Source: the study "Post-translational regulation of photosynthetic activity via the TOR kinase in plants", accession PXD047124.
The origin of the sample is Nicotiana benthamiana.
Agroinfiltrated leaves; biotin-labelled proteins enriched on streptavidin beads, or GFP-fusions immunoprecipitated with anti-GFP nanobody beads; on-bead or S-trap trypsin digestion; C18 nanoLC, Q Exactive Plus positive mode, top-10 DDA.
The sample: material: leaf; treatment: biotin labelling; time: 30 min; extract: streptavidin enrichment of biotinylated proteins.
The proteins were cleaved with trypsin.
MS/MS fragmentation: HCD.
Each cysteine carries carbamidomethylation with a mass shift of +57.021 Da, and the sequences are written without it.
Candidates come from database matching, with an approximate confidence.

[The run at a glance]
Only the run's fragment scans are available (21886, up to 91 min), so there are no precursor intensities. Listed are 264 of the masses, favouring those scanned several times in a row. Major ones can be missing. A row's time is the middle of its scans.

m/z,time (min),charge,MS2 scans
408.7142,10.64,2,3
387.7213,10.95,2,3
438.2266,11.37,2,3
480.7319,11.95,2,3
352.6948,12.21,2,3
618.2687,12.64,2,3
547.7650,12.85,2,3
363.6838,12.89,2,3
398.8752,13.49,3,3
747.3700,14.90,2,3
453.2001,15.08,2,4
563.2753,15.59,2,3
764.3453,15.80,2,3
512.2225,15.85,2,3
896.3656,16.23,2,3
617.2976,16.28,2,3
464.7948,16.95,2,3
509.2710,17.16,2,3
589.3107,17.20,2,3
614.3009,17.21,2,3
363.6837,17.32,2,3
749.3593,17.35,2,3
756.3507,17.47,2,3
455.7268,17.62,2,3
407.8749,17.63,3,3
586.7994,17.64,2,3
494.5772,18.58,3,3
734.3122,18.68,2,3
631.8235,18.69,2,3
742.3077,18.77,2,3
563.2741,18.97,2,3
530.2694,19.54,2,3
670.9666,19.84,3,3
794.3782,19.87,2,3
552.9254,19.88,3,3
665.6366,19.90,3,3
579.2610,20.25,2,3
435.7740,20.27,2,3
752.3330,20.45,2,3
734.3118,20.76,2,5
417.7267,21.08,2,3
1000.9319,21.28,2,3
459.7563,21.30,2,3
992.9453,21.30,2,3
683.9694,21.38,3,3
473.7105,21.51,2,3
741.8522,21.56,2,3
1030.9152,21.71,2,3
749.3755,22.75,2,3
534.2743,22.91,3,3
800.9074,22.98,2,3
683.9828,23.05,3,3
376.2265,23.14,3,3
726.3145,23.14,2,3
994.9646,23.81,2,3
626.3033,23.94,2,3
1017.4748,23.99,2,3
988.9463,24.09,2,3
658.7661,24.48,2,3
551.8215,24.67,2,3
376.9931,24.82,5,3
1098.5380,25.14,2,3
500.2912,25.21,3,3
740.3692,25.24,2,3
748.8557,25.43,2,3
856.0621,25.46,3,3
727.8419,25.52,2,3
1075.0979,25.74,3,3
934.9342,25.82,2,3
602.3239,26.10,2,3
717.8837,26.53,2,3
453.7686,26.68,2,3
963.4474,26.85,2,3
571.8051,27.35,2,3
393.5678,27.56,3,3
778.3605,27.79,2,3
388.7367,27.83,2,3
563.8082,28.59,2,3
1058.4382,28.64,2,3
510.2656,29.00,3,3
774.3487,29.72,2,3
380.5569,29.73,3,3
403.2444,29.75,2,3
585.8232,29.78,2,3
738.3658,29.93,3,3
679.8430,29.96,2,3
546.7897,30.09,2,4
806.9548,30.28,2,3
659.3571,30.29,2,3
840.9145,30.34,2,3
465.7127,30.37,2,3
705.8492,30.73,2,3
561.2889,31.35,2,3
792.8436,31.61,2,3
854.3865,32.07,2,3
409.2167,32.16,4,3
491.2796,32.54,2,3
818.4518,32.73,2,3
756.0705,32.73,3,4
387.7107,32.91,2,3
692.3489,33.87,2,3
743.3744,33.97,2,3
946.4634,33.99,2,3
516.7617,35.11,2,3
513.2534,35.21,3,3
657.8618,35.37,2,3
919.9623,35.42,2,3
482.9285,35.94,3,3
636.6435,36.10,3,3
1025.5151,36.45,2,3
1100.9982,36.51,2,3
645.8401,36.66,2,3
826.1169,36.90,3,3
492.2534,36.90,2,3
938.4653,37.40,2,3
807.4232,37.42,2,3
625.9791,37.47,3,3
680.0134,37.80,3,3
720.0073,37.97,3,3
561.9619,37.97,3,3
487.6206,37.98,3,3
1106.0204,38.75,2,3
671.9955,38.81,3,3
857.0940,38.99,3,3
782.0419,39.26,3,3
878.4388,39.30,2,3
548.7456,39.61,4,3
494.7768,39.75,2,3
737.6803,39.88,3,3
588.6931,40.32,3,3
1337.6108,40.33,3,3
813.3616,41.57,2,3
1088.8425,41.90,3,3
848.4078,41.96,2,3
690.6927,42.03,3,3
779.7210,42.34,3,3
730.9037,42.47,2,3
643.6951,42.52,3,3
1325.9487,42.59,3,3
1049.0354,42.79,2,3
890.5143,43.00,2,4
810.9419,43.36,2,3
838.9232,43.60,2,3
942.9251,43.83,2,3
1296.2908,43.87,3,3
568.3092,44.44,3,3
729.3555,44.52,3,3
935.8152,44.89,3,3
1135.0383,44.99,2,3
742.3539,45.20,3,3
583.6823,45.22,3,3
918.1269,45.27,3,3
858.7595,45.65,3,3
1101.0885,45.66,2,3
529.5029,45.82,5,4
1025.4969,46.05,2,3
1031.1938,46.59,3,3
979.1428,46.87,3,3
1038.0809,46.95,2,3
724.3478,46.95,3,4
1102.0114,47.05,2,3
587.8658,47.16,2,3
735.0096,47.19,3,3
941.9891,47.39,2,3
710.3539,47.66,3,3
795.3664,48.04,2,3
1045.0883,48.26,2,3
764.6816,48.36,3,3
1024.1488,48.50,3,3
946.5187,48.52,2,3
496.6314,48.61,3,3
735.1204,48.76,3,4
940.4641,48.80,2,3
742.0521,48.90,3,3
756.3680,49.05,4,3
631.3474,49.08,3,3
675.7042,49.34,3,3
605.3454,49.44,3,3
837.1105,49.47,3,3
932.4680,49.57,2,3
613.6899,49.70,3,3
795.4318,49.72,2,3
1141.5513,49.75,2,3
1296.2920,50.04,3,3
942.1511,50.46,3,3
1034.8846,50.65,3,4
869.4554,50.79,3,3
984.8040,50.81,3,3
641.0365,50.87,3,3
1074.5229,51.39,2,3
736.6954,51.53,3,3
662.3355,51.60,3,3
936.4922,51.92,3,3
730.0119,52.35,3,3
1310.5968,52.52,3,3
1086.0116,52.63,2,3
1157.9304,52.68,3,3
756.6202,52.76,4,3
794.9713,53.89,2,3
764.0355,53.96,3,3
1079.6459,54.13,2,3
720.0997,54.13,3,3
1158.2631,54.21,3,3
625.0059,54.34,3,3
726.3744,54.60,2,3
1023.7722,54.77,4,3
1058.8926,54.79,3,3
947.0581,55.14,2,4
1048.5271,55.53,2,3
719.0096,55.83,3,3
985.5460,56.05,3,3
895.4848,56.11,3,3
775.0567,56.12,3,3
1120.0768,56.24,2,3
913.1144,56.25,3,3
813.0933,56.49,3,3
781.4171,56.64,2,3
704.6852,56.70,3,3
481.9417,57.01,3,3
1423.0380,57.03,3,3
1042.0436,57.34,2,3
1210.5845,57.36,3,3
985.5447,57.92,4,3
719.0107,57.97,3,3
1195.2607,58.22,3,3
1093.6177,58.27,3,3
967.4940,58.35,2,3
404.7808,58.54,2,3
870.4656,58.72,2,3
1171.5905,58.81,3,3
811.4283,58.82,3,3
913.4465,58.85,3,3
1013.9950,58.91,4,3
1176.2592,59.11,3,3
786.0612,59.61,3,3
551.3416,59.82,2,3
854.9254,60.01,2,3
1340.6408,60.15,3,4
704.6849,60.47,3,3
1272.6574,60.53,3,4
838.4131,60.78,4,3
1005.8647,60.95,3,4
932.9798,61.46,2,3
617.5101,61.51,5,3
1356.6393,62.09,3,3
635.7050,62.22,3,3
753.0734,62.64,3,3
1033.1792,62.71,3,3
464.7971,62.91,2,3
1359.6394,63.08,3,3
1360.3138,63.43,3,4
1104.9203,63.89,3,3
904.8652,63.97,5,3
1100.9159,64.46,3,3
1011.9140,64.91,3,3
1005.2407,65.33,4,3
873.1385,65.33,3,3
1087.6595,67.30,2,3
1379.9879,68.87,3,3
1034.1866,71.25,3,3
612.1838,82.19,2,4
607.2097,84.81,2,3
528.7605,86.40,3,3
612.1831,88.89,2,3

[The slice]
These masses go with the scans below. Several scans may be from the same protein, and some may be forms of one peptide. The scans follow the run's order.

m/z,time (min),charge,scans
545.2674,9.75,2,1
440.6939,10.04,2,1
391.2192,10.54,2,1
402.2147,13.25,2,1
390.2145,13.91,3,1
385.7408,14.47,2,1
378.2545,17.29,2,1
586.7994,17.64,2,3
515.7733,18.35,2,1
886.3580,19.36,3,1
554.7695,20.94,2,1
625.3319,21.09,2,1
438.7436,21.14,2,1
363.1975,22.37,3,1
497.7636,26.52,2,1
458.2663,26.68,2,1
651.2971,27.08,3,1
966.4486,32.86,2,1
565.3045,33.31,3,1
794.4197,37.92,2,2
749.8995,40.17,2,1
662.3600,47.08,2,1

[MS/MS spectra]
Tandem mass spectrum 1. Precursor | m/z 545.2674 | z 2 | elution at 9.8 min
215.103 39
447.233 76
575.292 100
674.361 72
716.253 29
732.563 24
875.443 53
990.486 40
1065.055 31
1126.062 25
Best hit: VDSNVQSQGR
ID confidence: 0.90
From: Eukaryotic translation initiation factor isoform 4G-1-like isoform X2 (LOC104244756, A0A1U7YI86, Nicotiana sylvestris)
Fragment assignments:
215.103 39 b2
447.233 76 y4
575.292 100 y5
674.361 72 y6
716.253 29 ?
732.563 24 ?
875.443 53 y8
990.486 40 ?
1065.055 31 ?
1126.062 25 ?

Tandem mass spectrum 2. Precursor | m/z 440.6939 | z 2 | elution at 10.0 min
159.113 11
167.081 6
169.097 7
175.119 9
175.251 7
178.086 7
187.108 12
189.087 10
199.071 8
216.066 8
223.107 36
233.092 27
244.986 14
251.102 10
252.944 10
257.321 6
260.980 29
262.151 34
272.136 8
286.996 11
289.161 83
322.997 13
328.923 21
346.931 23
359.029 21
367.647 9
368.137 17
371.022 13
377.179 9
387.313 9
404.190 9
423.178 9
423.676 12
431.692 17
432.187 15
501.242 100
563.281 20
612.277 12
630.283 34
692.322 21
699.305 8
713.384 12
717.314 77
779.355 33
Best hit: YSEPDNR
ID confidence: 0.99
From: Eukaryotic translation initiation factor isoform 4G-1-like isoform X2 (LOC104244756, A0A1U7YI86, Nicotiana sylvestris)
Fragment assignments:
159.113 11 ?
167.081 6 ?
169.097 7 ?
175.119 9 y1
175.251 7 ?
178.086 7 ?
187.108 12 ?
189.087 10 ?
199.071 8 ?
216.066 8 ?
223.107 36 a2
233.092 27 b2-18
244.986 14 ?
251.102 10 b2
252.944 10 ?
257.321 6 ?
260.980 29 ?
262.151 34 ?
272.136 8 y2-17
286.996 11 ?
289.161 83 y2
322.997 13 ?
328.923 21 ?
346.931 23 ?
359.029 21 ?
367.647 9 ?
368.137 17 ?
371.022 13 ?
377.179 9 ?
387.313 9 ?
404.190 9 y3
423.178 9 ?
423.676 12 ?
431.692 17 prec-18^2
432.187 15 ?
501.242 100 y4
563.281 20 ?
612.277 12 y5-18
630.283 34 y5
692.322 21 ?
699.305 8 y6-18
713.384 12 ?
717.314 77 y6
779.355 33 ?
Looks chimeric with: VSESVDSR/2 at m/z 439.72, with 187.108 is b2, 262.151 is y2, 377.179 is y3, 563.281 is y5, 692.322 is y6, 779.355 is y7

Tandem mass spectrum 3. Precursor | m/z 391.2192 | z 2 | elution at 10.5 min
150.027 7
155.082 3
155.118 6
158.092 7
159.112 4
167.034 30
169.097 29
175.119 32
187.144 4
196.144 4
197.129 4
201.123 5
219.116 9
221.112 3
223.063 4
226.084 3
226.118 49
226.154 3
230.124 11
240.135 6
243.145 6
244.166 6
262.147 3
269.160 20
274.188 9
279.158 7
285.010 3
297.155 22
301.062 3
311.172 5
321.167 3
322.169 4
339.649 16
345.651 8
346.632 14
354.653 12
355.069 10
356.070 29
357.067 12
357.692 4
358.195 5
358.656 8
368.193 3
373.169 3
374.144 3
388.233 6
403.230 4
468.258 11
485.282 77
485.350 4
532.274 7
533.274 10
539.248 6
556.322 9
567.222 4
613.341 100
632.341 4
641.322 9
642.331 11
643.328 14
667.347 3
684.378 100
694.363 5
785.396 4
Best hit: PAQPVNR
ID confidence: 0.75
Fragment assignments:
150.027 7 ?
155.082 3 ?
155.118 6 ?
158.092 7 y1-17
159.112 4 ?
167.034 30 ?
169.097 29 b2
175.119 32 y1
187.144 4 ?
196.144 4 ?
197.129 4 int(PV)
201.123 5 ?
219.116 9 ?
221.112 3 ?
223.063 4 ?
226.084 3 ?
226.118 49 int(QP)
226.154 3 ?
230.124 11 ?
240.135 6 ?
243.145 6 y4^2
244.166 6 ?
262.147 3 ?
269.160 20 a3
274.188 9 ?
279.158 7 ?
285.010 3 ?
297.155 22 b3
301.062 3 ?
311.172 5 int(PVN)
321.167 3 ?
322.169 4 ?
339.649 16 ?
345.651 8 ?
346.632 14 ?
354.653 12 ?
355.069 10 ?
356.070 29 ?
357.067 12 ?
357.692 4 ?
358.195 5 ?
358.656 8 ?
368.193 3 ?
373.169 3 ?
374.144 3 ?
388.233 6 y3
403.230 4 ?
468.258 11 y4-17
485.282 77 y4
485.350 4 ?
532.274 7 ?
533.274 10 ?
539.248 6 ?
556.322 9 ?
567.222 4 ?
613.341 100 y5
632.341 4 ?
641.322 9 ?
642.331 11 ?
643.328 14 ?
667.347 3 y6-17
684.378 100 y6
694.363 5 ?
785.396 4 ?

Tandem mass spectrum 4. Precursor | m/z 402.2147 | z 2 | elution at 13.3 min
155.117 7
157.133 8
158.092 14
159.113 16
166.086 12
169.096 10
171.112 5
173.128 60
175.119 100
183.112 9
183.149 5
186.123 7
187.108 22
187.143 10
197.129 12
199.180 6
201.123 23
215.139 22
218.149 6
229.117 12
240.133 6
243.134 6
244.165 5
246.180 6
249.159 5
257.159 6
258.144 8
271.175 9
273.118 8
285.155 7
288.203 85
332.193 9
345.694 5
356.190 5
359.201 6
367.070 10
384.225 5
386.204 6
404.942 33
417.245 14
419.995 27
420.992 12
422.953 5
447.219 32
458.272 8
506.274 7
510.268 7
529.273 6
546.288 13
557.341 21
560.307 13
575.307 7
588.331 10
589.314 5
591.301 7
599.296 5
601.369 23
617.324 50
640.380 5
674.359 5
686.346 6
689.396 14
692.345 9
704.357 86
Best hit: VSAEELR
ID confidence: 0.99
From: Brefeldin A-inhibited guanine nucleotide-exchange protein 5 (LOC104246226, A0A1U7YAZ8, Nicotiana sylvestris)
Fragment assignments:
155.117 7 ?
157.133 8 ?
158.092 14 y1-17
159.113 16 a2
166.086 12 ?
169.096 10 b2-18
171.112 5 ?
173.128 60 ?
175.119 100 y1
183.112 9 ?
183.149 5 ?
186.123 7 ?
187.108 22 b2
187.143 10 ?
197.129 12 ?
199.180 6 ?
201.123 23 ?
215.139 22 int(EL-28)
218.149 6 ?
229.117 12 ?
240.133 6 b3-18
243.134 6 int(EL)
244.165 5 ?
246.180 6 ?
249.159 5 ?
257.159 6 ?
258.144 8 b3
271.175 9 y2-17
273.118 8 ?
285.155 7 ?
288.203 85 y2
332.193 9 ?
345.694 5 ?
356.190 5 ?
359.201 6 ?
367.070 10 ?
384.225 5 ?
386.204 6 ?
404.942 33 ?
417.245 14 y3
419.995 27 ?
420.992 12 ?
422.953 5 ?
447.219 32 ?
458.272 8 ?
506.274 7 ?
510.268 7 ?
529.273 6 ?
546.288 13 y4
557.341 21 ?
560.307 13 ?
575.307 7 ?
588.331 10 ?
589.314 5 ?
591.301 7 ?
599.296 5 ?
601.369 23 ?
617.324 50 y5
640.380 5 ?
674.359 5 ?
686.346 6 y6-18
689.396 14 ?
692.345 9 ?
704.357 86 y6

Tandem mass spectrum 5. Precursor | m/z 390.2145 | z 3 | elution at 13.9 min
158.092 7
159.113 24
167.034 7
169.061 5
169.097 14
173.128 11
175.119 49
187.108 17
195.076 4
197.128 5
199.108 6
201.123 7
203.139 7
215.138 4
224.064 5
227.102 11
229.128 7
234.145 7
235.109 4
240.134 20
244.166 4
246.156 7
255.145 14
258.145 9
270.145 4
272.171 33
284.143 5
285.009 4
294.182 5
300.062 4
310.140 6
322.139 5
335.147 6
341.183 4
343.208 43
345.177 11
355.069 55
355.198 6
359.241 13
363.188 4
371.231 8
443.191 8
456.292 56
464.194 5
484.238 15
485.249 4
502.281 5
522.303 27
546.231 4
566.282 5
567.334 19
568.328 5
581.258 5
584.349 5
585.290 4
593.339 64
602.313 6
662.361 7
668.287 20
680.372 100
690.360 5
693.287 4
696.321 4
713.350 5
Best hit: KEPETQLAPR
ID confidence: 0.99
From: 60S ribosomal protein L17-1-like (LOC104245568, A0A1U7YC21, Nicotiana sylvestris)
Fragment assignments:
158.092 7 y1-17
159.113 24 ?
167.034 7 ?
169.061 5 ?
169.097 14 b3-18^2
173.128 11 ?
175.119 49 y1
187.108 17 ?
195.076 4 ?
197.128 5 ?
199.108 6 ?
201.123 7 ?
203.139 7 ?
215.138 4 ?
224.064 5 ?
227.102 11 ?
229.128 7 ?
234.145 7 ?
235.109 4 ?
240.134 20 b2-18
244.166 4 ?
246.156 7 ?
255.145 14 y2-17
258.145 9 b2
270.145 4 ?
272.171 33 y2
284.143 5 b5-18^2
285.009 4 ?
294.182 5 ?
300.062 4 ?
310.140 6 ?
322.139 5 ?
335.147 6 ?
341.183 4 ?
343.208 43 y3
345.177 11 ?
355.069 55 ?
355.198 6 b3
359.241 13 ?
363.188 4 ?
371.231 8 ?
443.191 8 ?
456.292 56 y4
464.194 5 ?
484.238 15 b4
485.249 4 ?
502.281 5 ?
522.303 27 ?
546.231 4 ?
566.282 5 ?
567.334 19 ?
568.328 5 ?
581.258 5 ?
584.349 5 y5
585.290 4 b5
593.339 64 ?
602.313 6 ?
662.361 7 ?
668.287 20 ?
680.372 100 ?
690.360 5 ?
693.287 4 ?
696.321 4 b6-17
713.350 5 b6
Looks chimeric with: VSAYIAR/2 at m/z 390.23, with 187.108 is b2, 246.156 is y2, 359.241 is y3, 522.303 is y4, 593.339 is y5, 680.372 is y6

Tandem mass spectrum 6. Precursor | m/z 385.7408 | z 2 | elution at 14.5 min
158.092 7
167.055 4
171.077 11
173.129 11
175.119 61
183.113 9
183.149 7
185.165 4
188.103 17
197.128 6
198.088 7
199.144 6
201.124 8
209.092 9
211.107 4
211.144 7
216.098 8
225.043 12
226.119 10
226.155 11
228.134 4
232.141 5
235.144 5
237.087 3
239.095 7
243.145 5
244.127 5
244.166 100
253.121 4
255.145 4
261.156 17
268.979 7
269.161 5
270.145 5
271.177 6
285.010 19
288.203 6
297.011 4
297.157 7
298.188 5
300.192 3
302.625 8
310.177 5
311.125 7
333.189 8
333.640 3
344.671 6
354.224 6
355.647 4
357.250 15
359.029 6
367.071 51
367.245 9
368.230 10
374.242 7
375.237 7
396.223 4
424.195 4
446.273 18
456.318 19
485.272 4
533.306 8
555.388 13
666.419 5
Best hit: NTVVIPK
ID confidence: 0.98
From: NADP-dependent D-sorbitol-6-phosphate dehydrogenase-like (LOC104249826, A0A1U7YRP3, Nicotiana sylvestris)
Fragment assignments:
158.092 7 ?
167.055 4 ?
171.077 11 ?
173.129 11 ?
175.119 61 ?
183.113 9 ?
183.149 7 ?
185.165 4 ?
188.103 17 a2
197.128 6 ?
198.088 7 b2-18
199.144 6 ?
201.124 8 ?
209.092 9 ?
211.107 4 ?
211.144 7 ?
216.098 8 b2
225.043 12 ?
226.119 10 ?
226.155 11 y2-18
228.134 4 ?
232.141 5 ?
235.144 5 ?
237.087 3 ?
239.095 7 ?
243.145 5 ?
244.127 5 ?
244.166 100 y2
253.121 4 ?
255.145 4 ?
261.156 17 ?
268.979 7 ?
269.161 5 ?
270.145 5 ?
271.177 6 ?
285.010 19 ?
288.203 6 ?
297.011 4 ?
297.157 7 b3-18
298.188 5 ?
300.192 3 int(TVV)
302.625 8 ?
310.177 5 ?
311.125 7 ?
333.189 8 ?
333.640 3 ?
344.671 6 ?
354.224 6 ?
355.647 4 ?
357.250 15 y3
359.029 6 ?
367.071 51 ?
367.245 9 ?
368.230 10 ?
374.242 7 ?
375.237 7 ?
396.223 4 b4-18
424.195 4 ?
446.273 18 ?
456.318 19 y4
485.272 4 ?
533.306 8 ?
555.388 13 y5
666.419 5 ?

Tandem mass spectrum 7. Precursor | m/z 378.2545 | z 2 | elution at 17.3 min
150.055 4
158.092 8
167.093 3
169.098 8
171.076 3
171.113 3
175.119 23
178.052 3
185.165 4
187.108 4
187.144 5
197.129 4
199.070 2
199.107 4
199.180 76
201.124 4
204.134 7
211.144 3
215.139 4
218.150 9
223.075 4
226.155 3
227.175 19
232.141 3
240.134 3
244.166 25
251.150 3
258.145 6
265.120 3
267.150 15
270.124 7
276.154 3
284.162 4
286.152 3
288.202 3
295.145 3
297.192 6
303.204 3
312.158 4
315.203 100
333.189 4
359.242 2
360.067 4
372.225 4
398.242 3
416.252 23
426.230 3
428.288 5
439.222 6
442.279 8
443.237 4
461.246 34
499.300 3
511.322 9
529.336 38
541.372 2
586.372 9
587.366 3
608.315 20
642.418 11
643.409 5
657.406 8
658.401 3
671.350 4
Best hit: LIITPAK
ID confidence: 0.99
From: glycine--tRNA ligase (LOC104229619, A0A1U7WKT7, Nicotiana sylvestris)
Fragment assignments:
150.055 4 ?
158.092 8 ?
167.093 3 ?
169.098 8 int(PA)
171.076 3 ?
171.113 3 int(TP-28)
175.119 23 ?
178.052 3 ?
185.165 4 ?
187.108 4 ?
187.144 5 int(IT-28)
197.129 4 int(IT-18)
199.070 2 ?
199.107 4 int(TP)
199.180 76 a2
201.124 4 y2-17
204.134 7 ?
211.144 3 ?
215.139 4 int(IT)
218.150 9 y2
223.075 4 ?
226.155 3 ?
227.175 19 b2
232.141 3 ?
240.134 3 ?
244.166 25 ?
251.150 3 ?
258.145 6 ?
265.120 3 ?
267.150 15 ?
270.124 7 ?
276.154 3 ?
284.162 4 ?
286.152 3 ?
288.202 3 ?
295.145 3 ?
297.192 6 y3-18
303.204 3 ?
312.158 4 ?
315.203 100 y3
333.189 4 ?
359.242 2 ?
360.067 4 ?
372.225 4 ?
398.242 3 y4-18
416.252 23 y4
426.230 3 ?
428.288 5 ?
439.222 6 ?
442.279 8 ?
443.237 4 ?
461.246 34 ?
499.300 3 ?
511.322 9 y5-18
529.336 38 y5
541.372 2 ?
586.372 9 ?
587.366 3 ?
608.315 20 ?
642.418 11 y6
643.409 5 ?
657.406 8 ?
658.401 3 ?
671.350 4 ?

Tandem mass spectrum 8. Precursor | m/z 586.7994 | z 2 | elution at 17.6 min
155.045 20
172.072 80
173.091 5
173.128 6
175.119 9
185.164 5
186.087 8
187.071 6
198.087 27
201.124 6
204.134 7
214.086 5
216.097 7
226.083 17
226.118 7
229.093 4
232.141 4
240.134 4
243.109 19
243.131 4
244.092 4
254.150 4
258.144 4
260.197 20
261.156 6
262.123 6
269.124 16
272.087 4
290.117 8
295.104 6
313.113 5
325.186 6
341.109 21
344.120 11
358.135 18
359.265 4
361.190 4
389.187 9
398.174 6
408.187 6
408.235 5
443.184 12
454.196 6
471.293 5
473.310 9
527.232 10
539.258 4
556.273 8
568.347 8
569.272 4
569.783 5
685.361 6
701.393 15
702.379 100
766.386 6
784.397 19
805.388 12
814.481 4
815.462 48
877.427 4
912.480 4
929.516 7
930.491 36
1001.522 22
Best hit: no peptide assigned

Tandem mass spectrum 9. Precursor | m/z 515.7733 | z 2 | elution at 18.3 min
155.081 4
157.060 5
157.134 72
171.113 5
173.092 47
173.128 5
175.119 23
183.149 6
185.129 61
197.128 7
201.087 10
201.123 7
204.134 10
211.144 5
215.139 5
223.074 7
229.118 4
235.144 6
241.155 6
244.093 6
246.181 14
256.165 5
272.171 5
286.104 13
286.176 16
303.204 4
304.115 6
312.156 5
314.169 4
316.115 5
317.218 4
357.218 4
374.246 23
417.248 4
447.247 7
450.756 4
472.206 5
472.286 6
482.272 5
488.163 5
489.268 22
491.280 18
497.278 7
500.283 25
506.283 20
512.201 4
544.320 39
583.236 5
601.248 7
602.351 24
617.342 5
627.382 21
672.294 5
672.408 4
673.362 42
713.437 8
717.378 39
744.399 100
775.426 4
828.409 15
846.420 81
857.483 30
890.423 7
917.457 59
Best hit: LAEDIDGAVK
ID confidence: 0.99
From: ATP-dependent zinc metalloprotease FTSH, chloroplastic (LOC104219263, A0A1U7W0P9, Nicotiana sylvestris)
Fragment assignments:
155.081 4 ?
157.060 5 ?
157.134 72 a2
171.113 5 int(AV)
173.092 47 int(AE-28)
173.128 5 ?
175.119 23 ?
183.149 6 ?
185.129 61 b2
197.128 7 ?
201.087 10 int(AE)
201.123 7 int(DI-28)
204.134 10 ?
211.144 5 ?
215.139 5 ?
223.074 7 ?
229.118 4 int(DI)
235.144 6 ?
241.155 6 ?
244.093 6 int(DGA)
246.181 14 y2
256.165 5 ?
272.171 5 ?
286.104 13 ?
286.176 16 a3
303.204 4 ?
304.115 6 ?
312.156 5 ?
314.169 4 b3
316.115 5 int(AED)
317.218 4 y3
357.218 4 ?
374.246 23 ?
417.248 4 ?
447.247 7 ?
450.756 4 ?
472.206 5 ?
472.286 6 ?
482.272 5 ?
488.163 5 ?
489.268 22 y5
491.280 18 ?
497.278 7 ?
500.283 25 ?
506.283 20 ?
512.201 4 ?
544.320 39 ?
583.236 5 ?
601.248 7 ?
602.351 24 y6
617.342 5 ?
627.382 21 ?
672.294 5 ?
672.408 4 ?
673.362 42 ?
713.437 8 ?
717.378 39 y7
744.399 100 ?
775.426 4 ?
828.409 15 y8-18
846.420 81 y8
857.483 30 ?
890.423 7 ?
917.457 59 y9

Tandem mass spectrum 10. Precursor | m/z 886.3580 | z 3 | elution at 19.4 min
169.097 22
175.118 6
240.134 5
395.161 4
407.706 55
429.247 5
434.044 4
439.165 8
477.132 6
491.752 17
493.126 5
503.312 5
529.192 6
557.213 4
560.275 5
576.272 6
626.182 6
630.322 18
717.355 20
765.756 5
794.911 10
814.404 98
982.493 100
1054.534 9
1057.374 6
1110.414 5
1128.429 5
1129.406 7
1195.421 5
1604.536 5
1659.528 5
Best hit: M[Oxidation]YQGAGGDM[Oxidation]GGAMDDDAPAPSGGSGAGPK
ID confidence: 0.85
From: HSP70 (HSP70, A0A1W5XFS7, Nicotiana benthamiana)
Fragment assignments:
169.097 22 int(AP)
175.118 6 ?
240.134 5 int(APA)
395.161 4 ?
407.706 55 y10^2
429.247 5 y5
434.044 4 ?
439.165 8 b3
477.132 6 int(MDDD)
491.752 17 y12^2
493.126 5 ?
503.312 5 ?
529.192 6 ?
557.213 4 ?
560.275 5 ?
576.272 6 y14-17^2
626.182 6 ?
630.322 18 y8
717.355 20 y9
765.756 5 ?
794.911 10 ?
814.404 98 y10
982.493 100 y12
1054.534 9 ?
1057.374 6 b11
1110.414 5 ?
1128.429 5 ?
1129.406 7 ?
1195.421 5 ?
1604.536 5 b16
1659.528 5 ?

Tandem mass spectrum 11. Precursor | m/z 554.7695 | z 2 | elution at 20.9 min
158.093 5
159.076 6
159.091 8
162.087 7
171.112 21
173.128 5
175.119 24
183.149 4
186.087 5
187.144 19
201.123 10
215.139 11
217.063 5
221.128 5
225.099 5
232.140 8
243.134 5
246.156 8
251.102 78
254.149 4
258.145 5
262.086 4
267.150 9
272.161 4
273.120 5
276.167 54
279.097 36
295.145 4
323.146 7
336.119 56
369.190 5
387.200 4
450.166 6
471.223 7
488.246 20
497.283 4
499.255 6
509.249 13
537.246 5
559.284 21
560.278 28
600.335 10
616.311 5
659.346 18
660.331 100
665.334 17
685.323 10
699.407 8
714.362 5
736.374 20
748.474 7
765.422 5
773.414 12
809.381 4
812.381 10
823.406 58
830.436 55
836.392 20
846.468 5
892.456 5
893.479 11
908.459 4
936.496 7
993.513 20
Best hit: DYGITAPDTR
ID confidence: 0.99
From: glycine--tRNA ligase (LOC104229619, A0A1U7WKT7, Nicotiana sylvestris)
Fragment assignments:
158.093 5 y1-17
159.076 6 ?
159.091 8 ?
162.087 7 ?
171.112 21 int(GI)
173.128 5 ?
175.119 24 y1
183.149 4 ?
186.087 5 ?
187.144 19 int(IT-28)
201.123 10 ?
215.139 11 int(IT)
217.063 5 ?
221.128 5 ?
225.099 5 ?
232.140 8 ?
243.134 5 ?
246.156 8 ?
251.102 78 a2
254.149 4 int(GIT-18)
258.145 5 ?
262.086 4 ?
267.150 9 ?
272.161 4 int(GIT)
273.120 5 ?
276.167 54 y2
279.097 36 b2
295.145 4 ?
323.146 7 ?
336.119 56 b3
369.190 5 ?
387.200 4 ?
450.166 6 ?
471.223 7 y4-17
488.246 20 y4
497.283 4 ?
499.255 6 ?
509.249 13 ?
537.246 5 ?
559.284 21 y5
560.278 28 ?
600.335 10 ?
616.311 5 ?
659.346 18 ?
660.331 100 y6
665.334 17 ?
685.323 10 ?
699.407 8 ?
714.362 5 ?
736.374 20 ?
748.474 7 ?
765.422 5 ?
773.414 12 y7
809.381 4 ?
812.381 10 ?
823.406 58 ?
830.436 55 y8
836.392 20 ?
846.468 5 ?
892.456 5 ?
893.479 11 ?
908.459 4 ?
936.496 7 ?
993.513 20 ?

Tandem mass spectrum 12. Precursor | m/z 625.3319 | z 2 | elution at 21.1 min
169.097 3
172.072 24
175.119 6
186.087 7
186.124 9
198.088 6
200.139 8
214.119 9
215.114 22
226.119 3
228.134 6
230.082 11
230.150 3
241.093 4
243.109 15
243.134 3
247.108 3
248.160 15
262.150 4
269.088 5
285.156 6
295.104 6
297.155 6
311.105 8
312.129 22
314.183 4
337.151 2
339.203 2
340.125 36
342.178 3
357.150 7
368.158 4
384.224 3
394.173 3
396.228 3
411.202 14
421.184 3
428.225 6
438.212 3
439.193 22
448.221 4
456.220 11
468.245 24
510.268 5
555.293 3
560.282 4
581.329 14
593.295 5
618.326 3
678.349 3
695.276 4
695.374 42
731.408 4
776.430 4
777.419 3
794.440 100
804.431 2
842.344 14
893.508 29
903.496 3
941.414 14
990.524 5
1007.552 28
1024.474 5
Best hit: GGGANVVNLGYTK
ID confidence: 0.99
From: Aquaporin PIP1-7 (LOC104214749, A0A1U7V8P7, Nicotiana sylvestris)
Fragment assignments:
169.097 3 ?
172.072 24 b3
175.119 6 ?
186.087 7 int(AN)
186.124 9 int(NV-28)
198.088 6 ?
200.139 8 int(NL-28)
214.119 9 int(NV)
215.114 22 a4
226.119 3 ?
228.134 6 int(NL)
230.082 11 ?
230.150 3 y2-18
241.093 4 ?
243.109 15 b4
243.134 3 ?
247.108 3 ?
248.160 15 y2
262.150 4 ?
269.088 5 ?
285.156 6 int(ANV)
295.104 6 ?
297.155 6 ?
311.105 8 ?
312.129 22 ?
314.183 4 ?
337.151 2 ?
339.203 2 ?
340.125 36 b5-17
342.178 3 int(GANV)
357.150 7 b5
368.158 4 ?
384.224 3 int(ANVV)
394.173 3 ?
396.228 3 ?
411.202 14 ?
421.184 3 ?
428.225 6 a6
438.212 3 b6-18
439.193 22 b6-17
448.221 4 int(NLGY)
456.220 11 b6
468.245 24 y4
510.268 5 ?
555.293 3 b7
560.282 4 ?
581.329 14 y5
593.295 5 ?
618.326 3 ?
678.349 3 y6-17
695.276 4 ?
695.374 42 y6
731.408 4 ?
776.430 4 y7-18
777.419 3 y7-17
794.440 100 y7
804.431 2 ?
842.344 14 ?
893.508 29 y8
903.496 3 ?
941.414 14 ?
990.524 5 y9-17
1007.552 28 y9
1024.474 5 ?

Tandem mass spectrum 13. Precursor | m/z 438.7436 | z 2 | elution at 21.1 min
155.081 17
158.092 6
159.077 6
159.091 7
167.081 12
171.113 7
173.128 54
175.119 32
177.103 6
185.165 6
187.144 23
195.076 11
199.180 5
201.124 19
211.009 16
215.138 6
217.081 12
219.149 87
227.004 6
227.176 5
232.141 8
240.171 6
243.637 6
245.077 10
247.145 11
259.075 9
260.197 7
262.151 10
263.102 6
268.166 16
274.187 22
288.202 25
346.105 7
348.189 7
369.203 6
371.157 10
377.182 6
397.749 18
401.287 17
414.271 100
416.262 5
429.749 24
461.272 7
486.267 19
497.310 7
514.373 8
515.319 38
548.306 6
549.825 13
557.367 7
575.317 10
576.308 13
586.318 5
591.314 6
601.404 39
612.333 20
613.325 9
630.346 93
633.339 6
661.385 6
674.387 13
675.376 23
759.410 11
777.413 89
Best hit: VFDTPGLK
ID confidence: 0.99
From: Translocase of chloroplast 159, chloroplastic-like (LOC142161645, A0AC58TTH2, Nicotiana tabacum)
Fragment assignments:
155.081 17 int(PG)
158.092 6 ?
159.077 6 ?
159.091 7 ?
167.081 12 ?
171.113 7 int(GL)
173.128 54 ?
175.119 32 ?
177.103 6 ?
185.165 6 ?
187.144 23 ?
195.076 11 ?
199.180 5 ?
201.124 19 ?
211.009 16 ?
215.138 6 ?
217.081 12 int(DT)
219.149 87 a2
227.004 6 ?
227.176 5 ?
232.141 8 ?
240.171 6 ?
243.637 6 ?
245.077 10 ?
247.145 11 b2
259.075 9 ?
260.197 7 y2
262.151 10 ?
263.102 6 int(FD)
268.166 16 int(PGL)
274.187 22 ?
288.202 25 ?
346.105 7 ?
348.189 7 ?
369.203 6 ?
371.157 10 int(DTPG)
377.182 6 ?
397.749 18 ?
401.287 17 ?
414.271 100 y4
416.262 5 ?
429.749 24 ?
461.272 7 ?
486.267 19 ?
497.310 7 y5-18
514.373 8 ?
515.319 38 y5
548.306 6 ?
549.825 13 ?
557.367 7 ?
575.317 10 ?
576.308 13 ?
586.318 5 ?
591.314 6 ?
601.404 39 ?
612.333 20 y6-18
613.325 9 y6-17
630.346 93 y6
633.339 6 ?
661.385 6 ?
674.387 13 ?
675.376 23 ?
759.410 11 y7-18
777.413 89 y7

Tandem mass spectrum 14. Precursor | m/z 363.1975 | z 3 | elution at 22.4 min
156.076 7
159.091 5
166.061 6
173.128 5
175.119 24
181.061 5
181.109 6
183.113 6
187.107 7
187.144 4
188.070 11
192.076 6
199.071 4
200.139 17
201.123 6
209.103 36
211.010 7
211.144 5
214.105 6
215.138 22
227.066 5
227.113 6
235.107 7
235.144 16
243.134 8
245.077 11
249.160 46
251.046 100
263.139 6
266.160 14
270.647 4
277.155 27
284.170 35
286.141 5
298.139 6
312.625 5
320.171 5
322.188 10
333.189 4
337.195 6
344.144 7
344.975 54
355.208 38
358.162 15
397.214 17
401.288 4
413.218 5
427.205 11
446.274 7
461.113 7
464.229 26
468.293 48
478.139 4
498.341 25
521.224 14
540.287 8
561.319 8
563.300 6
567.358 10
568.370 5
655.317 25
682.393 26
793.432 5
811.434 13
Best hit: YLEDVLAHK
ID confidence: 0.50
Also possible: YLEDVIAHK (confidence 0.50)
Mass alone cannot separate the I and L versions.
From: 60S ribosomal protein L17-1-like (LOC104245568, A0A1U7YC21, Nicotiana sylvestris)
Fragment assignments (best match):
156.076 7 ?
159.091 5 ?
166.061 6 ?
173.128 5 ?
175.119 24 ?
181.061 5 ?
181.109 6 ?
183.113 6 ?
187.107 7 ?
187.144 4 ?
188.070 11 ?
192.076 6 ?
199.071 4 ?
200.139 17 ?
201.123 6 ?
209.103 36 ?
211.010 7 ?
211.144 5 ?
214.105 6 ?
215.138 22 ?
227.066 5 ?
227.113 6 ?
235.107 7 ?
235.144 16 ?
243.134 8 ?
245.077 11 ?
249.160 46 a2
251.046 100 ?
263.139 6 ?
266.160 14 y2-18
270.647 4 ?
277.155 27 b2
284.170 35 y2
286.141 5 ?
298.139 6 ?
312.625 5 ?
320.171 5 ?
322.188 10 int(LAH)
333.189 4 y6-17^2
337.195 6 ?
344.144 7 int(EDV)
344.975 54 ?
355.208 38 y3
358.162 15 int(LED)
397.214 17 y7-18^2
401.288 4 ?
413.218 5 ?
427.205 11 ?
446.274 7 ?
461.113 7 ?
464.229 26 ?
468.293 48 y4
478.139 4 ?
498.341 25 ?
521.224 14 b4
540.287 8 ?
561.319 8 ?
563.300 6 ?
567.358 10 y5
568.370 5 ?
655.317 25 ?
682.393 26 y6
793.432 5 y7-18
811.434 13 y7

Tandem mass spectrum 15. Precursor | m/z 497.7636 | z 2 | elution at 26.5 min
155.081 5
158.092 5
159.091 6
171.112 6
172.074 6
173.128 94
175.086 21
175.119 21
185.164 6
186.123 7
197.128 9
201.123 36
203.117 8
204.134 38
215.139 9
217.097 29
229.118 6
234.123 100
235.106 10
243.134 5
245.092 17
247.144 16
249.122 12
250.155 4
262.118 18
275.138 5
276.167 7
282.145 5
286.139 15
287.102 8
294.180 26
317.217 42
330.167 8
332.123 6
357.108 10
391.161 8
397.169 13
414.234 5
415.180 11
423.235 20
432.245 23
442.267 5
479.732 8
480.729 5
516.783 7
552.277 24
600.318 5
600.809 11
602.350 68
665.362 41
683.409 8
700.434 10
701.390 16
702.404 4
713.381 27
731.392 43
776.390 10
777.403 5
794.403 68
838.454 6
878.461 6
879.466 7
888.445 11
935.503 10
Best hit: SLEIEFTR
ID confidence: 0.99
From: Signal peptide peptidase-like (LOC104243003, A0A1U7YCA5, Nicotiana sylvestris)
Fragment assignments:
155.081 5 ?
158.092 5 y1-17
159.091 6 ?
171.112 6 ?
172.074 6 ?
173.128 94 a2
175.086 21 ?
175.119 21 y1
185.164 6 ?
186.123 7 ?
197.128 9 ?
201.123 36 b2
203.117 8 ?
204.134 38 ?
215.139 9 ?
217.097 29 ?
229.118 6 ?
234.123 100 ?
235.106 10 ?
243.134 5 ?
245.092 17 ?
247.144 16 ?
249.122 12 ?
250.155 4 ?
262.118 18 ?
275.138 5 ?
276.167 7 y2
282.145 5 ?
286.139 15 ?
287.102 8 ?
294.180 26 ?
317.217 42 ?
330.167 8 b3
332.123 6 ?
357.108 10 ?
391.161 8 ?
397.169 13 ?
414.234 5 ?
415.180 11 ?
423.235 20 y3
432.245 23 ?
442.267 5 ?
479.732 8 ?
480.729 5 ?
516.783 7 ?
552.277 24 y4
600.318 5 ?
600.809 11 ?
602.350 68 ?
665.362 41 y5
683.409 8 ?
700.434 10 ?
701.390 16 ?
702.404 4 ?
713.381 27 ?
731.392 43 ?
776.390 10 y6-18
777.403 5 ?
794.403 68 y6
838.454 6 ?
878.461 6 ?
879.466 7 ?
888.445 11 ?
935.503 10 ?
Looks chimeric with: NFEGLDLGK/2 at m/z 496.76, with 204.134 is y2, 262.118 is b2, 317.217 is y3, 391.161 is b3, 432.245 is y4, 602.350 is y6, 731.392 is y7, 878.461 is y8

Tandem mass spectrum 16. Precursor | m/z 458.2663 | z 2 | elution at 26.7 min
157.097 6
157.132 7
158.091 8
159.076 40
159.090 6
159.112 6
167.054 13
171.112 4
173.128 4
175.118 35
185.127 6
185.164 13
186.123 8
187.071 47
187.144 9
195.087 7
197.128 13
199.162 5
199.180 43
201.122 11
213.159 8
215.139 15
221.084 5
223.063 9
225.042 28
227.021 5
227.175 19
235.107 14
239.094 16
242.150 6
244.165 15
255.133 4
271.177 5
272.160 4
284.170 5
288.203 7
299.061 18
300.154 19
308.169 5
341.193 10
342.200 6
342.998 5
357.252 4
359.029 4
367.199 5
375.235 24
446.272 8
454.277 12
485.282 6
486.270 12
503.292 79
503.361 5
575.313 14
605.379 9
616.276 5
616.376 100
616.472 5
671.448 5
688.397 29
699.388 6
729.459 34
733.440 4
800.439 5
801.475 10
Best hit: DALLQSLR
ID confidence: 0.99
From: Brefeldin A-inhibited guanine nucleotide-exchange protein 5 (LOC104246226, A0A1U7YAZ8, Nicotiana sylvestris)
Fragment assignments:
157.097 6 ?
157.132 7 int(AL-28)
158.091 8 y1-17
159.076 40 a2
159.090 6 ?
159.112 6 ?
167.054 13 ?
171.112 4 ?
173.128 4 int(SL-28)
175.118 35 y1
185.127 6 int(AL)
185.164 13 ?
186.123 8 ?
187.071 47 b2
187.144 9 ?
195.087 7 ?
197.128 13 ?
199.162 5 ?
199.180 43 ?
201.122 11 int(SL)
213.159 8 ?
215.139 15 ?
221.084 5 ?
223.063 9 ?
225.042 28 ?
227.021 5 ?
227.175 19 ?
235.107 14 ?
239.094 16 ?
242.150 6 int(LQ)
244.165 15 ?
255.133 4 ?
271.177 5 y2-17
272.160 4 a3
284.170 5 ?
288.203 7 y2
299.061 18 ?
300.154 19 b3
308.169 5 ?
341.193 10 ?
342.200 6 ?
342.998 5 ?
357.252 4 ?
359.029 4 ?
367.199 5 ?
375.235 24 y3
446.272 8 ?
454.277 12 ?
485.282 6 y4-18
486.270 12 y4-17
503.292 79 y4
503.361 5 ?
575.313 14 ?
605.379 9 ?
616.276 5 ?
616.376 100 y5
616.472 5 ?
671.448 5 ?
688.397 29 ?
699.388 6 ?
729.459 34 y6
733.440 4 ?
800.439 5 ?
801.475 10 ?
Looks chimeric with: ILLESAIR/2 at m/z 457.79, with 227.175 is b2, 446.272 is y4, 575.313 is y5, 688.397 is y6, 801.475 is y7

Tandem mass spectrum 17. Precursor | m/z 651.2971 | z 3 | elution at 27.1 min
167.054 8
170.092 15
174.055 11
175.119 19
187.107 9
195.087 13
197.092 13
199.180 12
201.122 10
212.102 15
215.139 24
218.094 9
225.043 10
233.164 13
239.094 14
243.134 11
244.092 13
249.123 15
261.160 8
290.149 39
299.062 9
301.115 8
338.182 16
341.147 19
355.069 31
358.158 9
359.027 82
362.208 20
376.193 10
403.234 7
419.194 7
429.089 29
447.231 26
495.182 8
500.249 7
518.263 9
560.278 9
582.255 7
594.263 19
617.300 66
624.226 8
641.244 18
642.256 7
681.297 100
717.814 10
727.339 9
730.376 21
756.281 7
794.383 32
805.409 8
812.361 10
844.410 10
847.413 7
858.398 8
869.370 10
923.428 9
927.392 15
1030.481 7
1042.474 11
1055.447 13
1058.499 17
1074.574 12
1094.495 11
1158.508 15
Best hit: VW[Trp->Kynurenin]LDPNEGNEISM[Oxidation]ANSR
ID confidence: 0.90
From: Ribosomal protein L19 (LOC104224431, A0A1U7WJF7, Nicotiana sylvestris)
Fragment assignments:
167.054 8 ?
170.092 15 ?
174.055 11 ?
175.119 19 y1
187.107 9 ?
195.087 13 ?
197.092 13 ?
199.180 12 ?
201.122 10 ?
212.102 15 ?
215.139 24 ?
218.094 9 ?
225.043 10 ?
233.164 13 ?
239.094 14 ?
243.134 11 ?
244.092 13 ?
249.123 15 ?
261.160 8 ?
290.149 39 b2
299.062 9 ?
301.115 8 int(NEG)
338.182 16 ?
341.147 19 y6^2
355.069 31 ?
358.158 9 ?
359.027 82 ?
362.208 20 ?
376.193 10 y3
403.234 7 b3
419.194 7 int(W[Trp->Kynurenin]LD)
429.089 29 ?
447.231 26 y4
495.182 8 ?
500.249 7 b4-18
518.263 9 b4
560.278 9 ?
582.255 7 ?
594.263 19 y5
617.300 66 y6-64
624.226 8 ?
641.244 18 ?
642.256 7 ?
681.297 100 y6
717.814 10 y13^2
727.339 9 ?
730.376 21 ?
756.281 7 ?
794.383 32 y7
805.409 8 ?
812.361 10 ?
844.410 10 ?
847.413 7 ?
858.398 8 b7
869.370 10 ?
923.428 9 y8
927.392 15 ?
1030.481 7 ?
1042.474 11 ?
1055.447 13 ?
1058.499 17 ?
1074.574 12 ?
1094.495 11 y10
1158.508 15 b10

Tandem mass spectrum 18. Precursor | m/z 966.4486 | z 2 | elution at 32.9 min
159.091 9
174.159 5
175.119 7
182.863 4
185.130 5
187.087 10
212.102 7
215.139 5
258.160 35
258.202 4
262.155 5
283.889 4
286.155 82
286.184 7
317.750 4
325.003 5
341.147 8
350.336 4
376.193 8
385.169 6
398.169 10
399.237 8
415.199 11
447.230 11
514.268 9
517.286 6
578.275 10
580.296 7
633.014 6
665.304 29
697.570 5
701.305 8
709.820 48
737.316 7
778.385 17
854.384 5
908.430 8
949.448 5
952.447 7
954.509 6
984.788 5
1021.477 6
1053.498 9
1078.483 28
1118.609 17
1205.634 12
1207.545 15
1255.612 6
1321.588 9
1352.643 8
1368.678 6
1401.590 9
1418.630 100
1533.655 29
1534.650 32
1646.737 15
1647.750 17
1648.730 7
Relative to scan 17, the neutral mass is about 19.99 Da lighter. The peaks in common include scan 17's y1, y3 and y4.
Best hit: VWLDPNEGNEISMANSR
ID confidence: 0.99
From: Ribosomal protein L19 (LOC104224431, A0A1U7WJF7, Nicotiana sylvestris)
Fragment assignments:
159.091 9 imm. W
174.159 5 ?
175.119 7 y1
182.863 4 ?
185.130 5 ?
187.087 10 ?
212.102 7 int(PN)
215.139 5 ?
258.160 35 a2
258.202 4 ?
262.155 5 y2
283.889 4 ?
286.155 82 b2
286.184 7 ?
317.750 4 ?
325.003 5 ?
341.147 8 int(PNE)
350.336 4 ?
376.193 8 y3
385.169 6 ?
398.169 10 int(PNEG)
399.237 8 b3
415.199 11 int(WLD)
447.230 11 y4
514.268 9 b4
517.286 6 ?
578.275 10 y5
580.296 7 ?
633.014 6 ?
665.304 29 y6
697.570 5 ?
701.305 8 y13-17^2
709.820 48 y13^2
737.316 7 ?
778.385 17 y7
854.384 5 ?
908.430 8 ?
949.448 5 ?
952.447 7 ?
954.509 6 ?
984.788 5 ?
1021.477 6 y9
1053.498 9 ?
1078.483 28 y10
1118.609 17 ?
1205.634 12 ?
1207.545 15 y11
1255.612 6 ?
1321.588 9 y12
1352.643 8 ?
1368.678 6 ?
1401.590 9 y13-17
1418.630 100 y13
1533.655 29 y14
1534.650 32 y14 13C
1646.737 15 y15
1647.750 17 y15 13C
1648.730 7 ?

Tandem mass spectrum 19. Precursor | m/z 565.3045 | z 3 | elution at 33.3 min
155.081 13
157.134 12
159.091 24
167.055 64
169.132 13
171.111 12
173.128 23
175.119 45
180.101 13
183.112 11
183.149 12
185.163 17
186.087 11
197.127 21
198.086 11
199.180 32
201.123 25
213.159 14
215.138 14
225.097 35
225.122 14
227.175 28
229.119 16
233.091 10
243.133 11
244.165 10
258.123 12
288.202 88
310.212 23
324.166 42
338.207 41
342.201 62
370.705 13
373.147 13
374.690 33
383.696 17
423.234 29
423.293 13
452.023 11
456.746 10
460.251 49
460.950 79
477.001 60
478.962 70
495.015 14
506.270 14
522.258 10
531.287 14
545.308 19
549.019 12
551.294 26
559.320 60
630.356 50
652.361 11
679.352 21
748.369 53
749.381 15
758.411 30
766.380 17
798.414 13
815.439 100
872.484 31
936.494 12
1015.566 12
Best hit: SHVVQQSIGQAVGDLR
ID confidence: 0.99
From: Translocase of chloroplast 159, chloroplastic-like (LOC142161645, A0AC58TTH2, Nicotiana tabacum)
Fragment assignments:
155.081 13 ?
157.134 12 ?
159.091 24 ?
167.055 64 ?
169.132 13 ?
171.111 12 int(IG)
173.128 23 int(SI-28)
175.119 45 y1
180.101 13 ?
183.112 11 int(SI-18)
183.149 12 ?
185.163 17 ?
186.087 11 int(GQ)
197.127 21 ?
198.086 11 ?
199.180 32 ?
201.123 25 int(SI)
213.159 14 ?
215.138 14 ?
225.097 35 b2
225.122 14 ?
227.175 28 ?
229.119 16 int(DL)
233.091 10 ?
243.133 11 ?
244.165 10 ?
258.123 12 ?
288.202 88 y2
310.212 23 ?
324.166 42 b3
338.207 41 ?
342.201 62 ?
370.705 13 y7-18^2
373.147 13 ?
374.690 33 b7-18^2
383.696 17 b7^2
423.234 29 b4
423.293 13 ?
452.023 11 ?
456.746 10 ?
460.251 49 y4
460.950 79 ?
477.001 60 ?
478.962 70 ?
495.015 14 ?
506.270 14 ?
522.258 10 ?
531.287 14 ?
545.308 19 ?
549.019 12 ?
551.294 26 b5
559.320 60 y5
630.356 50 y6
652.361 11 ?
679.352 21 b6
748.369 53 b7-18
749.381 15 ?
758.411 30 y7
766.380 17 b7
798.414 13 y8-17
815.439 100 y8
872.484 31 ?
936.494 12 b9
1015.566 12 y10

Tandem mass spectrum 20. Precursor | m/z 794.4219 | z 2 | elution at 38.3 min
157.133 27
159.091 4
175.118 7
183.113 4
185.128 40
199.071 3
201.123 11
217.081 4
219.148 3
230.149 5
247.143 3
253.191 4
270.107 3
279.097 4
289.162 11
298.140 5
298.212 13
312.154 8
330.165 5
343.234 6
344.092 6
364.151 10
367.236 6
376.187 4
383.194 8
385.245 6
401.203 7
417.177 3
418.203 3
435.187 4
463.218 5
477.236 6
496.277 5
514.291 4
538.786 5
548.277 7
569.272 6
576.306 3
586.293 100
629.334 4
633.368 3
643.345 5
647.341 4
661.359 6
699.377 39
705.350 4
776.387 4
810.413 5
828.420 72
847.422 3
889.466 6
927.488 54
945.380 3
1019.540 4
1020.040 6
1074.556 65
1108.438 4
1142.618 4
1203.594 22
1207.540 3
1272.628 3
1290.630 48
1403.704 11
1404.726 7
Best hit: AILSEFVEIPAENR
ID confidence: 0.99
From: ATP-dependent zinc metalloprotease FTSH, chloroplastic (LOC104219263, A0A1U7W0P9, Nicotiana sylvestris)
Fragment assignments:
157.133 27 a2
159.091 4 ?
175.118 7 y1
183.113 4 int(LS-18)
185.128 40 b2
199.071 3 int(SE-18)
201.123 11 int(LS)
217.081 4 int(SE)
219.148 3 int(FV-28)
230.149 5 ?
247.143 3 int(FV)
253.191 4 ?
270.107 3 ?
279.097 4 ?
289.162 11 y2
298.140 5 int(PAE)
298.212 13 b3
312.154 8 int(LSE-18)
330.165 5 int(LSE)
343.234 6 ?
344.092 6 ?
364.151 10 int(SEF)
367.236 6 b4-18
376.187 4 int(EFV)
383.194 8 ?
385.245 6 b4
401.203 7 ?
417.177 3 ?
418.203 3 y3
435.187 4 ?
463.218 5 int(SEFV)
477.236 6 int(LSEF)
496.277 5 b5-18
514.291 4 b5
538.786 5 ?
548.277 7 ?
569.272 6 y5-17
576.306 3 ?
586.293 100 y5
629.334 4 ?
633.368 3 ?
643.345 5 b6-18
647.341 4 ?
661.359 6 b6
699.377 39 y6
705.350 4 ?
776.387 4 ?
810.413 5 y7-18
828.420 72 y7
847.422 3 ?
889.466 6 b8
927.488 54 y8
945.380 3 ?
1019.540 4 ?
1020.040 6 ?
1074.556 65 y9
1108.438 4 ?
1142.618 4 ?
1203.594 22 y10
1207.540 3 ?
1272.628 3 y11-18
1290.630 48 y11
1403.704 11 y12
1404.726 7 ?

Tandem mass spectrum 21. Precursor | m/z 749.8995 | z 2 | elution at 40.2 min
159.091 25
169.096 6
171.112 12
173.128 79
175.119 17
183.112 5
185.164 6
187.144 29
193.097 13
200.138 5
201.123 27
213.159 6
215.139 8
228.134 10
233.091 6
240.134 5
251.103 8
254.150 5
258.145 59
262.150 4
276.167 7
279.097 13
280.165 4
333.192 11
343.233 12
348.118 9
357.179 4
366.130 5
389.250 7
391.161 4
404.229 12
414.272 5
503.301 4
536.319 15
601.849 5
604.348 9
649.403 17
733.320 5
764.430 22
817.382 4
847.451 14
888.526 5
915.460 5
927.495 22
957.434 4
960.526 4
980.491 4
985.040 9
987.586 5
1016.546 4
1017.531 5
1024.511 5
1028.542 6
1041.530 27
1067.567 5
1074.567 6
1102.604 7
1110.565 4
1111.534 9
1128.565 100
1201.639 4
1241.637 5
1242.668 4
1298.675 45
Best hit: SIGISNYDIFLTR
ID confidence: 0.99
From: NADP-dependent D-sorbitol-6-phosphate dehydrogenase-like (LOC104249826, A0A1U7YRP3, Nicotiana sylvestris)
Fragment assignments:
159.091 25 ?
169.096 6 ?
171.112 12 int(IG)
173.128 79 a2
175.119 17 y1
183.112 5 b2-18
185.164 6 ?
187.144 29 int(LT-28)
193.097 13 ?
200.138 5 ?
201.123 27 b2
213.159 6 ?
215.139 8 int(LT)
228.134 10 ?
233.091 6 ?
240.134 5 b3-18
251.103 8 int(YD-28)
254.150 5 ?
258.145 59 b3
262.150 4 ?
276.167 7 y2
279.097 13 int(YD)
280.165 4 ?
333.192 11 ?
343.233 12 ?
348.118 9 ?
357.179 4 ?
366.130 5 ?
389.250 7 y3
391.161 4 ?
404.229 12 ?
414.272 5 ?
503.301 4 ?
536.319 15 y4
601.849 5 ?
604.348 9 ?
649.403 17 y5
733.320 5 ?
764.430 22 y6
817.382 4 ?
847.451 14 ?
888.526 5 ?
915.460 5 ?
927.495 22 y7
957.434 4 ?
960.526 4 ?
980.491 4 ?
985.040 9 ?
987.586 5 ?
1016.546 4 ?
1017.531 5 ?
1024.511 5 y8-17
1028.542 6 ?
1041.530 27 y8
1067.567 5 ?
1074.567 6 ?
1102.604 7 ?
1110.565 4 ?
1111.534 9 y9-17
1128.565 100 y9
1201.639 4 ?
1241.637 5 ?
1242.668 4 ?
1298.675 45 y11

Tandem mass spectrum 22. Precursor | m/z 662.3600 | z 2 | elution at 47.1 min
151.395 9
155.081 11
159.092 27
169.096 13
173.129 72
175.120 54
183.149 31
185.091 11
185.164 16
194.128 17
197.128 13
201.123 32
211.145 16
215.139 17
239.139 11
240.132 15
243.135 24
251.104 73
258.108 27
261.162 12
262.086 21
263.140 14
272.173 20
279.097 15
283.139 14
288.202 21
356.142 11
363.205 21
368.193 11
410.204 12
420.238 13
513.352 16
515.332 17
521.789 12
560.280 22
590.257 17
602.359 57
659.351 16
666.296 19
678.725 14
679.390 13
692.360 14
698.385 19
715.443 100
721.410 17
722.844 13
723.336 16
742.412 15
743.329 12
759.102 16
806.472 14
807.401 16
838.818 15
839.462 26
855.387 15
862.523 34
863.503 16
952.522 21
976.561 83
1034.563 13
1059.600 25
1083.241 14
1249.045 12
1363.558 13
Best hit: SLM[Oxidation]NFLSNILR
ID confidence: 0.99
From: Coatomer subunit gamma (LOC104246704, A0A1U7YPW1, Nicotiana sylvestris)
Fragment assignments:
151.395 9 ?
155.081 11 ?
159.092 27 ?
169.096 13 ?
173.129 72 a2
175.120 54 y1
183.149 31 ?
185.091 11 ?
185.164 16 ?
194.128 17 ?
197.128 13 ?
201.123 32 b2
211.145 16 ?
215.139 17 ?
239.139 11 ?
240.132 15 ?
243.135 24 ?
251.104 73 ?
258.108 27 ?
261.162 12 ?
262.086 21 ?
263.140 14 ?
272.173 20 ?
279.097 15 ?
283.139 14 ?
288.202 21 y2
356.142 11 ?
363.205 21 ?
368.193 11 ?
410.204 12 ?
420.238 13 ?
513.352 16 ?
515.332 17 y4
521.789 12 ?
560.280 22 ?
590.257 17 ?
602.359 57 y5
659.351 16 ?
666.296 19 ?
678.725 14 ?
679.390 13 ?
692.360 14 ?
698.385 19 ?
715.443 100 y6
721.410 17 ?
722.844 13 ?
723.336 16 ?
742.412 15 ?
743.329 12 ?
759.102 16 ?
806.472 14 ?
807.401 16 ?
838.818 15 ?
839.462 26 ?
855.387 15 ?
862.523 34 y7
863.503 16 ?
952.522 21 ?
976.561 83 y8
1034.563 13 ?
1059.600 25 y9-64
1083.241 14 ?
1249.045 12 ?
1363.558 13 ?

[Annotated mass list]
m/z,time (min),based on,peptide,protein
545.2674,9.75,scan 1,VDSNVQSQGR,Eukaryotic translation initiation factor isoform 4G-1-like isoform X2 (A0A1U7YI86)
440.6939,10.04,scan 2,YSEPDNR,Eukaryotic translation initiation factor isoform 4G-1-like isoform X2 (A0A1U7YI86)
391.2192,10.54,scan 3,PAQPVNR (uncertain),-
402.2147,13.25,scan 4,VSAEELR,Brefeldin A-inhibited guanine nucleotide-exchange protein 5 (A0A1U7YAZ8)
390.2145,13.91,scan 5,KEPETQLAPR,60S ribosomal protein L17-1-like (A0A1U7YC21)
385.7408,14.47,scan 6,NTVVIPK,NADP-dependent D-sorbitol-6-phosphate dehydrogenase-like (A0A1U7YRP3)
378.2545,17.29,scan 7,LIITPAK,glycine--tRNA ligase (A0A1U7WKT7)
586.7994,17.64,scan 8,unlabelled,-
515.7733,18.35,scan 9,LAEDIDGAVK,"ATP-dependent zinc metalloprotease FTSH, chloroplastic (A0A1U7W0P9)"
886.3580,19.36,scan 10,M[Oxidation]YQGAGGDM[Oxidation]GGAMDDDAPAPSGGSGAGPK,HSP70
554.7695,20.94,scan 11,DYGITAPDTR,glycine--tRNA ligase (A0A1U7WKT7)
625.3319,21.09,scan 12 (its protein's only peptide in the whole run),GGGANVVNLGYTK,Aquaporin PIP1-7 (A0A1U7V8P7) (rests on one peptide)
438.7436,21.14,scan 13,VFDTPGLK,"Translocase of chloroplast 159, chloroplastic-like (A0AC58TTH2)"
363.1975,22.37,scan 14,YLEDVLAHK (I or L uncertain),60S ribosomal protein L17-1-like (A0A1U7YC21)
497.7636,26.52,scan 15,SLEIEFTR,Signal peptide peptidase-like (A0A1U7YCA5)
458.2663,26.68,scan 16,DALLQSLR,Brefeldin A-inhibited guanine nucleotide-exchange protein 5 (A0A1U7YAZ8)
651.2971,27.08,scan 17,VW[Trp->Kynurenin]LDPNEGNEISM[Oxidation]ANSR,Ribosomal protein L19 (A0A1U7WJF7)
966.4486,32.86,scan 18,VWLDPNEGNEISMANSR,Ribosomal protein L19 (A0A1U7WJF7)
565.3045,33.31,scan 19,SHVVQQSIGQAVGDLR,"Translocase of chloroplast 159, chloroplastic-like (A0AC58TTH2)"
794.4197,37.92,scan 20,AILSEFVEIPAENR,"ATP-dependent zinc metalloprotease FTSH, chloroplastic (A0A1U7W0P9)"
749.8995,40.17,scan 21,SIGISNYDIFLTR,NADP-dependent D-sorbitol-6-phosphate dehydrogenase-like (A0A1U7YRP3)
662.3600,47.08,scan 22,SLM[Oxidation]NFLSNILR,Coatomer subunit gamma (A0A1U7YPW1)

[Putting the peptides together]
- Scans 1 and 2: 2 peptides of Eukaryotic translation initiation factor isoform 4G-1-like isoform X2 (LOC104244756, A0A1U7YI86, Nicotiana sylvestris). These scans cover residues 102-118 of its 775 residues.
- Scans 4 and 16: 2 peptides of Brefeldin A-inhibited guanine nucleotide-exchange protein 5 (LOC104246226, A0A1U7YAZ8, Nicotiana sylvestris). These scans cover residues 984-991 and 1023-1029 of its 1575 residues.
- Scans 5 and 14: 2 peptides of 60S ribosomal protein L17-1-like (LOC104245568, A0A1U7YC21, Nicotiana sylvestris). These scans cover residues 47-55 and 160-169 of its 175 residues.
- Scans 6 and 21: 2 peptides of NADP-dependent D-sorbitol-6-phosphate dehydrogenase-like (LOC104249826, A0A1U7YRP3, Nicotiana sylvestris). These scans cover residues 156-168 and 255-261 of its 309 residues.
- Scans 7 and 11: 2 peptides of glycine--tRNA ligase (LOC104229619, A0A1U7WKT7, Nicotiana sylvestris). These scans cover residues 154-163 and 389-395 of its 621 residues.
- Scans 9 and 20: 2 peptides of ATP-dependent zinc metalloprotease FTSH, chloroplastic (LOC104219263, A0A1U7W0P9, Nicotiana sylvestris). These scans cover residues 619-628 and 669-682 of its 693 residues.
- Scans 13 and 19: 2 peptides of Translocase of chloroplast 159, chloroplastic-like (LOC142161645, A0AC58TTH2, Nicotiana tabacum). These scans cover residues 889-896 and 988-1003 of its 1481 residues.